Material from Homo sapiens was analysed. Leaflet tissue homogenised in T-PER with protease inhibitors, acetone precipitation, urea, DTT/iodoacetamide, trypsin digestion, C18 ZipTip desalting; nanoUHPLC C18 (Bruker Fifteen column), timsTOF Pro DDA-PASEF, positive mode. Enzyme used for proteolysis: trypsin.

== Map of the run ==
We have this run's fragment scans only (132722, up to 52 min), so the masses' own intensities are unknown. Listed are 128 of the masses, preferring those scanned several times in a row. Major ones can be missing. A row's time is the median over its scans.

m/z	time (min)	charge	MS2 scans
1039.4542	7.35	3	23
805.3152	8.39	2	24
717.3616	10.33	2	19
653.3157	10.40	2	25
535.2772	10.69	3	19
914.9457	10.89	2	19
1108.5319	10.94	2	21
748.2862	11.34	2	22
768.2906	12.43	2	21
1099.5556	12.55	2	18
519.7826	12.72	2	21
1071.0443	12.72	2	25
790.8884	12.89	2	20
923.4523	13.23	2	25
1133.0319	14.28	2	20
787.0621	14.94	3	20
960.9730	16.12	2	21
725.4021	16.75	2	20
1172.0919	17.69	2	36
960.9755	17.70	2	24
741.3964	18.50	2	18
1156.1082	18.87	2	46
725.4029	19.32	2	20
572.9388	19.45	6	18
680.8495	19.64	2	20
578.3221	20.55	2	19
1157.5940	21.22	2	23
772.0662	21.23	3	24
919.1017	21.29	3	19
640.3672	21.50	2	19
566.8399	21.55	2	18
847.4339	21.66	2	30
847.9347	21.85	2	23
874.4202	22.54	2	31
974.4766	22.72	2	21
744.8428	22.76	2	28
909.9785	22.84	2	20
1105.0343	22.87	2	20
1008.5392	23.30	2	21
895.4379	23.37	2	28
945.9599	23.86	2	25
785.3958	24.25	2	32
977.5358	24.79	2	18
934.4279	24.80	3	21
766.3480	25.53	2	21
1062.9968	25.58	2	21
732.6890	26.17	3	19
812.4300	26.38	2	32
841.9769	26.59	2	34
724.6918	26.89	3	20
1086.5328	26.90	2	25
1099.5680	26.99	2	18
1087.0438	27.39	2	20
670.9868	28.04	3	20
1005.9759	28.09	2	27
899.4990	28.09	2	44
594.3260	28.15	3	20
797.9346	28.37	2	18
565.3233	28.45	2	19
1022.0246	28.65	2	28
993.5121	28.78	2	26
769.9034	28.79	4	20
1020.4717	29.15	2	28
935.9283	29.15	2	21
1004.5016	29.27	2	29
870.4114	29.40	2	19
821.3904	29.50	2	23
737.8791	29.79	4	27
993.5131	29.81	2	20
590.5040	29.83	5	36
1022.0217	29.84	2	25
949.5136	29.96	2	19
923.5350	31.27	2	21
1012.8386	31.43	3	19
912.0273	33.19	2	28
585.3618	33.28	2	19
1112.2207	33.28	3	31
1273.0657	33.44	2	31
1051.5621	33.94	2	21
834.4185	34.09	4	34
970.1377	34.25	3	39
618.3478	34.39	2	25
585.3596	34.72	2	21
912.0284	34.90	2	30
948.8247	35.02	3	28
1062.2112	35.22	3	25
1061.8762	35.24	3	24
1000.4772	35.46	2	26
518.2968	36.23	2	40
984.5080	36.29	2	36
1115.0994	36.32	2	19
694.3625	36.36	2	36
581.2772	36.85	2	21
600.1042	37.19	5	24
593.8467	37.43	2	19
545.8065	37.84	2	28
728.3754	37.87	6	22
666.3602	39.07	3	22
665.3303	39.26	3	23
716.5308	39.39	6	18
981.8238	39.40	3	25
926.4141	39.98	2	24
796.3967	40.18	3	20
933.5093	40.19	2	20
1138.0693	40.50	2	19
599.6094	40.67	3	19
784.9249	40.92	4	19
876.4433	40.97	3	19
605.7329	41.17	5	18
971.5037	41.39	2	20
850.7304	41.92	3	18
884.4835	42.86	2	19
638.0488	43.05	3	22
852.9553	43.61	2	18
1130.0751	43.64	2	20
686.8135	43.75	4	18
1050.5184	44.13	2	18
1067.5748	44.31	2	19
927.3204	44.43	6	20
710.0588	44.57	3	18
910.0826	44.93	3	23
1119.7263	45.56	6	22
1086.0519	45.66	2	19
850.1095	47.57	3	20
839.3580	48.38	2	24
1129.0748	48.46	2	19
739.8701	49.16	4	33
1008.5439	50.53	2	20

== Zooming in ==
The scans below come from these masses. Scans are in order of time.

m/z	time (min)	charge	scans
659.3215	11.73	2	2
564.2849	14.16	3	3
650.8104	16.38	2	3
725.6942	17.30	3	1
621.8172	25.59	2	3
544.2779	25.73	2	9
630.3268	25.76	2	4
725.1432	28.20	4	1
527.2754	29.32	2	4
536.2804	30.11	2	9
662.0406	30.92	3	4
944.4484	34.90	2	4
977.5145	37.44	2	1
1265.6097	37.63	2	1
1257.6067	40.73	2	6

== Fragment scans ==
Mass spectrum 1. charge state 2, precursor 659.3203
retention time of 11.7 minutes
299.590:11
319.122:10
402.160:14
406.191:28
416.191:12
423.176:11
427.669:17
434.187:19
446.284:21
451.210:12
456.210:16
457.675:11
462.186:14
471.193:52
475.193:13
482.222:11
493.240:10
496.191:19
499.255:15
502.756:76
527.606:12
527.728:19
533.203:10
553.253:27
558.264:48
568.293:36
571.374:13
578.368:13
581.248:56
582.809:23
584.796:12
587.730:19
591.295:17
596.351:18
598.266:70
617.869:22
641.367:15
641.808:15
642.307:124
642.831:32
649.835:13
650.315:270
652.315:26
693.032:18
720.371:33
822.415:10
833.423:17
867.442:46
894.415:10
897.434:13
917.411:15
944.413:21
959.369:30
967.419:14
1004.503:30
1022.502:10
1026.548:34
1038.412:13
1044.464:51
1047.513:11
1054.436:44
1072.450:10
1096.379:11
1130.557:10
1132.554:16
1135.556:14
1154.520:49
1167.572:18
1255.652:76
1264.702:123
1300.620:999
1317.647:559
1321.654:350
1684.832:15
Match: QGQHFC[+57.0215]GGSLVK (0.99)
Annotated peaks:
  427.669 b8-H2O(2+)
  451.210 b4
  471.193 b9-H2O(2+)
  502.756 y9(2+)
  527.728 b10-H2O(2+)
  558.264 y10-NH3(2+)
  581.248 b5-NH3
  598.266 b5
  650.315 prec-H2O(2+)
  720.371 y7
  867.442 y8
  959.369 b9
  1004.503 y9
  1044.464 a10
  1054.436 b10-H2O
  1072.450 b10
  1132.554 y10
  1154.520 b11-NH3

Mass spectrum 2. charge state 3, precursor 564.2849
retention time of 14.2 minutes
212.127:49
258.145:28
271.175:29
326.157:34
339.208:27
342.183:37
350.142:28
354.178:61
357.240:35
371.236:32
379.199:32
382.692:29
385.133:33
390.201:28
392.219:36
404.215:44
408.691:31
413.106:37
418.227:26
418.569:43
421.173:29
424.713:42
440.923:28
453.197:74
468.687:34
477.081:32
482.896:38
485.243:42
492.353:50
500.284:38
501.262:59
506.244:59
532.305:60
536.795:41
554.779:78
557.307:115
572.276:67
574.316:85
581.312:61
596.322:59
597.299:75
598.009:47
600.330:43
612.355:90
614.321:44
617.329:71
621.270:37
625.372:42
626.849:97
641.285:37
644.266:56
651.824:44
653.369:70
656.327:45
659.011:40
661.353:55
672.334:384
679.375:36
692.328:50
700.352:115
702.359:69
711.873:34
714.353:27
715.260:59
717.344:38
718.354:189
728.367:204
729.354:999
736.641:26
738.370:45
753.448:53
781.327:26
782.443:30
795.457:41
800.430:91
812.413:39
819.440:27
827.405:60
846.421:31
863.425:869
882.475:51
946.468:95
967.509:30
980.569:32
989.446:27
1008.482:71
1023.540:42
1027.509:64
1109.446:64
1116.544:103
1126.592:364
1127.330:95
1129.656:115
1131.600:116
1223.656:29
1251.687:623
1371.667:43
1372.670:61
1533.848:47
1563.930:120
Match: LRTEGDGVYT[-18.0106]LNNEK (0.85) / other (0.15)
Annotated peaks:
  258.145 y2-H2O
  371.236 b3
  390.201 y3
  500.284 b4
  501.262 y9-H2O(2+)
  557.307 b5
  617.329 y5
  672.334 b6
  700.352 y6
  729.354 b7
  863.425 y7
  1116.544 y10-H2O

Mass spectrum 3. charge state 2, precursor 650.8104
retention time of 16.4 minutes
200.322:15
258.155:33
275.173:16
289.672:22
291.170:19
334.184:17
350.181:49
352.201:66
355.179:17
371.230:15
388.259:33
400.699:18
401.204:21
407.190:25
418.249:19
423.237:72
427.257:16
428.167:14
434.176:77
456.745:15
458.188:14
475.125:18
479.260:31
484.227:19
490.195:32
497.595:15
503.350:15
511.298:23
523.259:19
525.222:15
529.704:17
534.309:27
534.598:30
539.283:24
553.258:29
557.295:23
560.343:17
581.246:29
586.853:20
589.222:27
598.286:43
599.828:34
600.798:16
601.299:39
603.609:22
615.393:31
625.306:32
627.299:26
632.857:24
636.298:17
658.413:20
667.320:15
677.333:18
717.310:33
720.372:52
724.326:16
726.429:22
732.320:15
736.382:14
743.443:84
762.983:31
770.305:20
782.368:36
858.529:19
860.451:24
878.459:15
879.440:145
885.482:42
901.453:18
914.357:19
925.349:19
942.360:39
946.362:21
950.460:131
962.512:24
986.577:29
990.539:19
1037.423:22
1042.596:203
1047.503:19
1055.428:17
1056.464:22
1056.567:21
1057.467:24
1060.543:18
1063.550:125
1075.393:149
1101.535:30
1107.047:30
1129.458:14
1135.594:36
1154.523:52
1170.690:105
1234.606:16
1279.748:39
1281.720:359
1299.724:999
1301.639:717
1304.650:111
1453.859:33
Compared with scan 1, this peptide measures about 17.02 Da lighter. Recurring here: that scan's y7. Shifted by that mass: that scan's b5 to 581.246, b9 to 942.360, b10 to 1055.428.
Match: [-17.0265]-QGQHFC[+57.0215]GGSLVK (0.90)
Annotated peaks:
  428.167 b8(2+)
  434.176 b4
  560.343 y6
  581.246 b5
  720.372 y7
  914.357 a9
  942.360 b9
  1037.423 b10-H2O
  1055.428 b10
  1154.523 b11
Probably co-isolated: EKGEIQNILQK (2+, m/z 650.37): y2 275.173, y3 388.259, b5 557.295, y6 743.443, y9 1042.596, y10 1170.690

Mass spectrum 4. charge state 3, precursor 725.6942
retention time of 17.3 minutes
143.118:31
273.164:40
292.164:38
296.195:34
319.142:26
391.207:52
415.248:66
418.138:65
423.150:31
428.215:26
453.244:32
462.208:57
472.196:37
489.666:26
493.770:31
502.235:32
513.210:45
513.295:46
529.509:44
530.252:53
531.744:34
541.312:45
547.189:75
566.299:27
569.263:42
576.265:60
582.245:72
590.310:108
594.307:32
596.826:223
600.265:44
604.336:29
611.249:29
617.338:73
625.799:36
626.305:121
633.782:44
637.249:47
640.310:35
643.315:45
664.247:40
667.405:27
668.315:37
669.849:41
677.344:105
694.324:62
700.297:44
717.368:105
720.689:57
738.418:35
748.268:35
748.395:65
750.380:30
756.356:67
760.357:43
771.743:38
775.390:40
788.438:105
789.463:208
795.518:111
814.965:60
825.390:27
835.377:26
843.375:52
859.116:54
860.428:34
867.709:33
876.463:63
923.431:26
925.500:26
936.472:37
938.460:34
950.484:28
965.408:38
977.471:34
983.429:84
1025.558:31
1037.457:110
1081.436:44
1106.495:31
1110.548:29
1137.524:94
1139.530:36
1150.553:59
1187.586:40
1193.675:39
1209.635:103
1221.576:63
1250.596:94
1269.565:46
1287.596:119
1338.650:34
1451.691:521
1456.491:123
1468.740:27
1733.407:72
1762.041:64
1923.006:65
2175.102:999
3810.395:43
Match: C[+57.0215]QEEVSHIPAVHPGSFRPK (0.90)
Annotated peaks:
  418.138 b3
  531.744 b9-H2O(2+)
  547.189 b4
  576.265 b10(2+)
  596.826 y11(2+)
  617.338 y5-NH3
  625.799 b11(2+)
  694.324 b12(2+)
  788.438 y7
  814.965 y15(2+)
  925.500 y8
  965.408 b8-H2O
  983.429 b8
  1250.596 b11

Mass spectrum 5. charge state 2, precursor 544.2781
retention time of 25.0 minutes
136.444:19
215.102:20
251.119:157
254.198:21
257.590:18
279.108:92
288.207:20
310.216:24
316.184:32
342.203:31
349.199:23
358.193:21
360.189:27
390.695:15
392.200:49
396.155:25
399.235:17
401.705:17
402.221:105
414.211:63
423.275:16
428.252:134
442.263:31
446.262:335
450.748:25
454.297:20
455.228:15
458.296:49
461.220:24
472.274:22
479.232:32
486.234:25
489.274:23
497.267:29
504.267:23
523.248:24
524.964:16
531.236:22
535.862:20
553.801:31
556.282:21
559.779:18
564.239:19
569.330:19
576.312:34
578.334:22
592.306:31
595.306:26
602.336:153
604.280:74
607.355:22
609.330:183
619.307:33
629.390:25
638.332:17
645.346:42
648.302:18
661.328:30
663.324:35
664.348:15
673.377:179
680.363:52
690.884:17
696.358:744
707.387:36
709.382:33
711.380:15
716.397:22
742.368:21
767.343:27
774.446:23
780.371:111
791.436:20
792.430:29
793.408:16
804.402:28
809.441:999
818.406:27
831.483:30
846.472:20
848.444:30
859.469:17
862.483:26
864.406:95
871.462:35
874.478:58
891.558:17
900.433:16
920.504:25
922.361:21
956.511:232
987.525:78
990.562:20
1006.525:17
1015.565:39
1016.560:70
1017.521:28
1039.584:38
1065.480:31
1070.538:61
Match: not identified

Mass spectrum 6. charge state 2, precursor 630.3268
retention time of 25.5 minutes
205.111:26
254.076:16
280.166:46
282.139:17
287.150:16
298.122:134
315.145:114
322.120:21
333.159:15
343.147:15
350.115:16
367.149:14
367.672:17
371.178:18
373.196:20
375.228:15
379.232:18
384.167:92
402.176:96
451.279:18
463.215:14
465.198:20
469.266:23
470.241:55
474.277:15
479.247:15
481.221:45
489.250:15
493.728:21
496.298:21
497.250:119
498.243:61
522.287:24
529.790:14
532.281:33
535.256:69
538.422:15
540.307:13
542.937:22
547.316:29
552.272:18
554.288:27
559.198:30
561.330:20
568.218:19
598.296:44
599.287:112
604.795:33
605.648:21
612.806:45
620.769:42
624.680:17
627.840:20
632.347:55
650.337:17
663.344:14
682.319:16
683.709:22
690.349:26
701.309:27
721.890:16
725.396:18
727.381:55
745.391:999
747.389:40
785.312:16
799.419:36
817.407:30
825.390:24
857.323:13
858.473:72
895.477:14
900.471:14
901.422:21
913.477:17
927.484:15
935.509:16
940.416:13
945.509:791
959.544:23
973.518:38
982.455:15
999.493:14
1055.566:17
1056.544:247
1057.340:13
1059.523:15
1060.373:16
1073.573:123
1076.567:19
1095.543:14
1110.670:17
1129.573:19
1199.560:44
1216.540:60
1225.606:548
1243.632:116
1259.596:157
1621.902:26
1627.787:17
Match: WQSIPLC[+57.0215]VEK (0.99)
Annotated peaks:
  287.150 a2
  298.122 b2-NH3
  315.145 b2
  373.196 y6(2+)
  375.228 y3
  384.167 b3-H2O
  402.176 b3
  470.241 int(PLC[+57.0215]V)
  497.250 b4-H2O
  498.243 b4-NH3
  535.256 y4
  599.287 int(PLC[+57.0215]VE)
  725.396 b6
  727.381 y6-H2O
  745.391 y6
  858.473 y7
  927.484 y8-H2O
  945.509 y8
  1055.566 y9-H2O
  1056.544 y9-NH3
  1073.573 y9
  1095.543 b9-H2O

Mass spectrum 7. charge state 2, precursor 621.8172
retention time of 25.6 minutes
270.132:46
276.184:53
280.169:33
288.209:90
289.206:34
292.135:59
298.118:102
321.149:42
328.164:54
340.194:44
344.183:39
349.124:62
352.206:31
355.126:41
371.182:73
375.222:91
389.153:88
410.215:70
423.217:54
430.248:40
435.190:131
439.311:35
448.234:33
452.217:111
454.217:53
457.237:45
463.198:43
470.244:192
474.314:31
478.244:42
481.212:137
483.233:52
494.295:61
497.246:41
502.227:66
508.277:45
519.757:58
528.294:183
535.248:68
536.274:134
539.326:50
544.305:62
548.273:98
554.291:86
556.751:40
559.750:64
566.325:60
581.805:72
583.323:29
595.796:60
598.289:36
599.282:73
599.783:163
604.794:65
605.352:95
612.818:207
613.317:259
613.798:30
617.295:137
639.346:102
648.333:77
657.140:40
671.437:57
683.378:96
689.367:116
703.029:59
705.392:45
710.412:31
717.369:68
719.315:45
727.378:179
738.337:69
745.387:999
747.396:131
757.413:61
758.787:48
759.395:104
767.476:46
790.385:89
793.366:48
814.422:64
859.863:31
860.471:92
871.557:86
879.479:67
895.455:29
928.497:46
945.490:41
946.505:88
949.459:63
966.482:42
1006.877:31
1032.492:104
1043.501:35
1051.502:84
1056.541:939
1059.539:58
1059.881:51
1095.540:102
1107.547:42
Match: WQ[-17.0265]SIPLC[+57.0215]VEK (0.40) / other (0.60)
Annotated peaks:
  298.118 b2
  375.222 y3
  470.244 int(PLC[+57.0215]V)
  481.212 b4-NH3
  502.227 int(LC[+57.0215]VE)
  519.757 y9-H2O(2+)
  535.248 y4
  599.282 int(PLC[+57.0215]VE)
  612.818 prec-H2O(2+)
  613.317 prec-H2O(2+) 13C
  648.333 y5
  727.378 y6-H2O
  745.387 y6
  928.497 y8-NH3
  945.490 y8
  949.459 b8-H2O
  1056.541 y9

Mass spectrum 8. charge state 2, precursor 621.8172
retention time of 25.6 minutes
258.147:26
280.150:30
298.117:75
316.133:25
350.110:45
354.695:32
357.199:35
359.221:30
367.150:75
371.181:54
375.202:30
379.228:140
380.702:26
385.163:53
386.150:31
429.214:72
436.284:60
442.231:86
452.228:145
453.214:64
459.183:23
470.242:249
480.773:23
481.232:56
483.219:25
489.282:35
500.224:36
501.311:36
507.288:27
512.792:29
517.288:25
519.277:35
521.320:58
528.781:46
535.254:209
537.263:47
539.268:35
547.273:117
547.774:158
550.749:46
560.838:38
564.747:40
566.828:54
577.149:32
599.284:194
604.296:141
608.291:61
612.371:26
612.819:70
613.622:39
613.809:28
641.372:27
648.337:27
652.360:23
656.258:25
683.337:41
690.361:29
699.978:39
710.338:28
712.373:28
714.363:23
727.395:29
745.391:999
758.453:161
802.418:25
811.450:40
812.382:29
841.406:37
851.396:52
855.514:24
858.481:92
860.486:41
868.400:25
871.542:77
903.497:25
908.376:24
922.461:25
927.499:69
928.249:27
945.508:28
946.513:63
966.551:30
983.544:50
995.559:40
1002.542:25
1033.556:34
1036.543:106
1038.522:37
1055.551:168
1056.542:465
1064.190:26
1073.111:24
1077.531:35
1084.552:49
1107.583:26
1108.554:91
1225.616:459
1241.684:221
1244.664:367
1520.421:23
Match: WQ[-17.0265]SIPLC[+57.0215]VEK (0.40) / other (0.60)
Annotated peaks:
  258.147 y2-H2O
  298.117 b2
  470.242 int(PLC[+57.0215]V)
  528.781 y9(2+)
  535.254 y4
  599.284 int(PLC[+57.0215]VE)
  648.337 y5
  690.361 b6-H2O
  745.391 y6
  858.481 y7
  868.400 b7
  927.499 y8-H2O
  945.508 y8
  1038.522 y9-H2O
  1056.542 y9

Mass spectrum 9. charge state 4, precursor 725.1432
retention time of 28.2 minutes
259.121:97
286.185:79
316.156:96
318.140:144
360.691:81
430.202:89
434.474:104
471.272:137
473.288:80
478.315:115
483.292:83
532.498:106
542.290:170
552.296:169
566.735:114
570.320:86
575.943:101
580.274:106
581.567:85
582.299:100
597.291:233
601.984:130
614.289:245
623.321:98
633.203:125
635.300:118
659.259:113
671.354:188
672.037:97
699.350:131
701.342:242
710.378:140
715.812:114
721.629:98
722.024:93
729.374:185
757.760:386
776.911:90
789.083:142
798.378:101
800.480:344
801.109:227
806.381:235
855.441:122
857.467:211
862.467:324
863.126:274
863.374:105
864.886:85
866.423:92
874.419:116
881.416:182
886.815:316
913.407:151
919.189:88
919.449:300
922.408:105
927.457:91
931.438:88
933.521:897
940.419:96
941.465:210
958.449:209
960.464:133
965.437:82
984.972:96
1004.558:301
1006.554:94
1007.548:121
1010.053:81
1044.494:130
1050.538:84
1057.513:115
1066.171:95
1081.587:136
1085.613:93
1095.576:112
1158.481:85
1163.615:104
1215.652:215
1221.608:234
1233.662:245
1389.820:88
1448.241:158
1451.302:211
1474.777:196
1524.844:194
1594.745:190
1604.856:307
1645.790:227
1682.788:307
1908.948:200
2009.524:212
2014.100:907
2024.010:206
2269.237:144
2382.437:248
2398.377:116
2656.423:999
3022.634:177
Match: AAVAWEAGKPLSIEEIEVAPPKAHEVR (0.90)
Annotated peaks:
  601.984 y16(3+)
  671.354 a7
  672.037 y18(3+)
  699.350 b7
  776.911 b15(2+)
  862.467 y23(3+)
  933.521 y8
  1004.558 y9
  1007.548 y18(2+)
  1085.613 y10-H2O
  1163.615 b12-H2O
  1215.652 y11-NH3
  1474.777 y13
  2014.100 y18
  2269.237 b22-H2O
  2656.423 y24

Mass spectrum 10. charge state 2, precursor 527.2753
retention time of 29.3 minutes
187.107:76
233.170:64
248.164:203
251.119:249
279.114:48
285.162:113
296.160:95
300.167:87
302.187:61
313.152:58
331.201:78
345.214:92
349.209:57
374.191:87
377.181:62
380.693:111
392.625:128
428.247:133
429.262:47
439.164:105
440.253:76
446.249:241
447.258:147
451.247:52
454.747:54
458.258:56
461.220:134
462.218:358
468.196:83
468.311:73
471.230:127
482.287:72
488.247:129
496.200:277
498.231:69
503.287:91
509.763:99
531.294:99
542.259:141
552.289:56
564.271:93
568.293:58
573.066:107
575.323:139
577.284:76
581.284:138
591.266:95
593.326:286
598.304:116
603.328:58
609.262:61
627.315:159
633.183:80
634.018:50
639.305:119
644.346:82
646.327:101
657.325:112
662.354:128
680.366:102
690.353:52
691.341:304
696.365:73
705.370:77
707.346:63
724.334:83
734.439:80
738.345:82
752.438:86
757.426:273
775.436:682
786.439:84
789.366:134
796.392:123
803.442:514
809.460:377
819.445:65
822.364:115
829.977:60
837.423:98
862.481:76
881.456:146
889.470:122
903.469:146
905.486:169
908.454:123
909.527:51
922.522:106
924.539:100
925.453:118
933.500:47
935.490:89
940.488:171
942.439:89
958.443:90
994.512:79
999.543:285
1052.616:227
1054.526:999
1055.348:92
Match: MFLSFPT[-18.0106]TK (0.50) / MFLS[-18.0106]FPTTK (0.25) / MFLSFPTT[-18.0106]K (0.15) / other (0.10)
Same sequence; the site is what is uncertain.
Annotated peaks for the first candidate:
  248.164 y2
  251.119 a2
  279.114 b2
  331.201 y3
  374.191 b3-H2O
  428.247 y4
  461.220 b4-H2O
  575.323 y5
  644.346 y6-H2O
  662.354 y6
  757.426 y7-H2O
  775.436 y7
  905.486 y8-NH3

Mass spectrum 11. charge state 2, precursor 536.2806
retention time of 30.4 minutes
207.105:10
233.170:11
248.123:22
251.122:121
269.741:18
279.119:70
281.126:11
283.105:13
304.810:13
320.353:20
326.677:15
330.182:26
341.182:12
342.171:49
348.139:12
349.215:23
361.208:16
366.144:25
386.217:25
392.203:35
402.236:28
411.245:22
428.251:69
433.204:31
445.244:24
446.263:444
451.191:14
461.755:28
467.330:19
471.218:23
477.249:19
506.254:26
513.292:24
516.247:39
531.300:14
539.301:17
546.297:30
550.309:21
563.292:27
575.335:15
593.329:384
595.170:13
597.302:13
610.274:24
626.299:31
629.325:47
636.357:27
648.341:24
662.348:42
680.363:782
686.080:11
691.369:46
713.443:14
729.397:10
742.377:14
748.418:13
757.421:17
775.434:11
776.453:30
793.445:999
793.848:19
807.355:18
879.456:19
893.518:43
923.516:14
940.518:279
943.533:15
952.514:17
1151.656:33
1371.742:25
Match: MFLSFPTTK (0.99)
Annotated peaks:
  251.122 a2
  279.119 b2
  349.215 y3
  392.203 b3
  428.251 y4-H2O
  445.244 int(LSFP)
  446.263 y4
  461.755 y8-H2O(2+)
  593.329 y5
  626.299 b5
  662.348 y6-H2O
  680.363 y6
  775.434 y7-H2O
  793.445 y7
  940.518 y8

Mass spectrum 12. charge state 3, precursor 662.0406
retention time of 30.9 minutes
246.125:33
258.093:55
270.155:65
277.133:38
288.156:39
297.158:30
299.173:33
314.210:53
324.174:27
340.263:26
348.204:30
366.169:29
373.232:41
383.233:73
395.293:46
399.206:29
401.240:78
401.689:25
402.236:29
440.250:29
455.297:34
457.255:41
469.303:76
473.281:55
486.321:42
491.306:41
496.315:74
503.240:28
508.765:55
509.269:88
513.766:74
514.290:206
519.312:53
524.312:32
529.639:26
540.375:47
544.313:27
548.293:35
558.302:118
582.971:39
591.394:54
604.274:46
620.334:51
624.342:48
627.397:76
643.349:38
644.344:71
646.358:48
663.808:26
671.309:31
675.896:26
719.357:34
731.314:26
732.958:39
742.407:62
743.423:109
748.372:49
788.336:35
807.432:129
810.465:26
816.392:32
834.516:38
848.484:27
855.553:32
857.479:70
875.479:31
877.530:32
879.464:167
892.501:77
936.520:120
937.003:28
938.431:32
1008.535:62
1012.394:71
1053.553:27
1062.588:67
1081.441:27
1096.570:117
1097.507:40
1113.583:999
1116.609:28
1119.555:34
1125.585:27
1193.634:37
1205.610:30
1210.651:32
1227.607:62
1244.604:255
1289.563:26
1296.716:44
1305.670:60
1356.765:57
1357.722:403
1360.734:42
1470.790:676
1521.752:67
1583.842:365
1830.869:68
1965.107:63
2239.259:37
Match: LSSLIILMPHHVEPLER (0.99)
Annotated peaks:
  288.156 b3
  383.233 b4-H2O
  401.240 b4
  496.315 b5-H2O
  508.765 y8(2+)
  514.290 y4
  544.313 b10-H2O(2+)
  548.293 y9-H2O(2+)
  624.342 y16(3+)
  627.397 b6
  643.349 y5
  742.407 y6
  879.464 y7
  892.501 y15(2+)
  1096.570 y9-NH3
  1113.583 y9
  1227.607 y10-NH3
  1244.604 y10
  1357.722 y11
  1470.790 b13
  1583.842 y13

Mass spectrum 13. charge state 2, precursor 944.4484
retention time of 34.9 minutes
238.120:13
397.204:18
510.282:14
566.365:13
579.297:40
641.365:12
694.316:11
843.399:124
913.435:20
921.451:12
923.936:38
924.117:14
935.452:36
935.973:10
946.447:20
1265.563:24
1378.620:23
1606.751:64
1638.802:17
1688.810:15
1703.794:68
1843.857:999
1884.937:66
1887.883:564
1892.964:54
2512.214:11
Match: T[-18.0106]TPPMLDSDGSFFLYSK (0.20) / TT[-18.0106]PPMLDSDGSFFLYSK (0.20) / other (0.60)
Same sequence; the site is what is uncertain.
Annotated peaks for the first candidate:
  397.204 y3
  843.399 y15-H2O(2+)
  935.452 prec-H2O(2+)
  1265.563 y11
  1378.620 b13
  1606.751 y14
  1703.794 y15
  1887.883 prec

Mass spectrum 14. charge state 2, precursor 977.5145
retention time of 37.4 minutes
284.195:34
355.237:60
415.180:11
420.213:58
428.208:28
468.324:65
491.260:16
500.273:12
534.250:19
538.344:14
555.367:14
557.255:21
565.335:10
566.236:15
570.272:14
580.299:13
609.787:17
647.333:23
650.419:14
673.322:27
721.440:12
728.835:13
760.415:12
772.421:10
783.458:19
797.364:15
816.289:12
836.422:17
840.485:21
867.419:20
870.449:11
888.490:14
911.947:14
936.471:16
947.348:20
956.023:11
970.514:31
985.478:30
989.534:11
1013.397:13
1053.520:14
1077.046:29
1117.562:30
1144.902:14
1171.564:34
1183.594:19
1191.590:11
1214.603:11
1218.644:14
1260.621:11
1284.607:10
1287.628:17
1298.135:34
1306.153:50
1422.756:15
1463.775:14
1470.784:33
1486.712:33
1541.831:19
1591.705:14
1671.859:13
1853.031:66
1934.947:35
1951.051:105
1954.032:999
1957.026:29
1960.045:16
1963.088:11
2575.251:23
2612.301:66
Match: [+57.0215]-LIALSIDSVEDHLAWSK (0.40) / other (0.60)
Annotated peaks:
  284.195 b2
  355.237 b3
  468.324 b4
  491.260 y4
  650.419 b6-H2O
  783.458 b7
  985.478 y8
  1171.564 y10
  1463.775 b13
  1486.712 y13
  1954.032 prec

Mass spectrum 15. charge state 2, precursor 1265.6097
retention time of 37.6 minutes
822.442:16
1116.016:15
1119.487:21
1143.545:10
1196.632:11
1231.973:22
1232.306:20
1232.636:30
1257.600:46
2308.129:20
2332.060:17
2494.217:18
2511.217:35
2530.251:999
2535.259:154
Match: VVTFC[+57.0215]DYAYNTFQVTTGGM[+15.9949]VLK (0.60) / other (0.40)
Annotated peaks:
  822.442 y8
  1116.016 y19(2+)
  1119.487 b9
  1196.632 y11
  2332.060 y20

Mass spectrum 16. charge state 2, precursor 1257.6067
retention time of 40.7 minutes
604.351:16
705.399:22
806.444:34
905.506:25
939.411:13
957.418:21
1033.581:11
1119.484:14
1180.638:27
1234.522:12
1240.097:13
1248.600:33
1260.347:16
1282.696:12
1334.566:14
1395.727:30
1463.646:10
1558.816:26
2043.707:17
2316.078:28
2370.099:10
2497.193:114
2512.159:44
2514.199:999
Match: VVTFC[+57.0215]DYAYNTFQVTTGGMVLK (0.90)
Annotated peaks:
  604.351 y6
  705.399 y7
  806.444 y8
  905.506 y9
  1033.581 y10
  1119.484 b9
  1180.638 y11
  1248.600 prec-H2O(2+)
  1334.566 b11
  1395.727 y13
  1463.646 b12-H2O
  1558.816 y14
  2316.078 y20
  2514.199 prec

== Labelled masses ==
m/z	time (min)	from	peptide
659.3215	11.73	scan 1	QGQHFC[+57.0215]GGSLVK
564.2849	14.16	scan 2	LRTEGDGVYT[-18.0106]LNNEK
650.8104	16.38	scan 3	[-17.0265]-QGQHFC[+57.0215]GGSLVK
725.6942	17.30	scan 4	C[+57.0215]QEEVSHIPAVHPGSFRPK
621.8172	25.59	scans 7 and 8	WQ[-17.0265]SIPLC[+57.0215]VEK (only a guess)
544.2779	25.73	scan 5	unknown
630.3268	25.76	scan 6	WQSIPLC[+57.0215]VEK
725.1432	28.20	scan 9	AAVAWEAGKPLSIEEIEVAPPKAHEVR
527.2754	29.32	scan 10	MFLSFPT[-18.0106]TK (site uncertain)
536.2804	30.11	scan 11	MFLSFPTTK
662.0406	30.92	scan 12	LSSLIILMPHHVEPLER
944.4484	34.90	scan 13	T[-18.0106]TPPMLDSDGSFFLYSK (only a guess)
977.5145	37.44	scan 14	[+57.0215]-LIALSIDSVEDHLAWSK (only a guess)
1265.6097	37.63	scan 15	VVTFC[+57.0215]DYAYNTFQVTTGGM[+15.9949]VLK (uncertain)
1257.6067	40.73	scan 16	VVTFC[+57.0215]DYAYNTFQVTTGGMVLK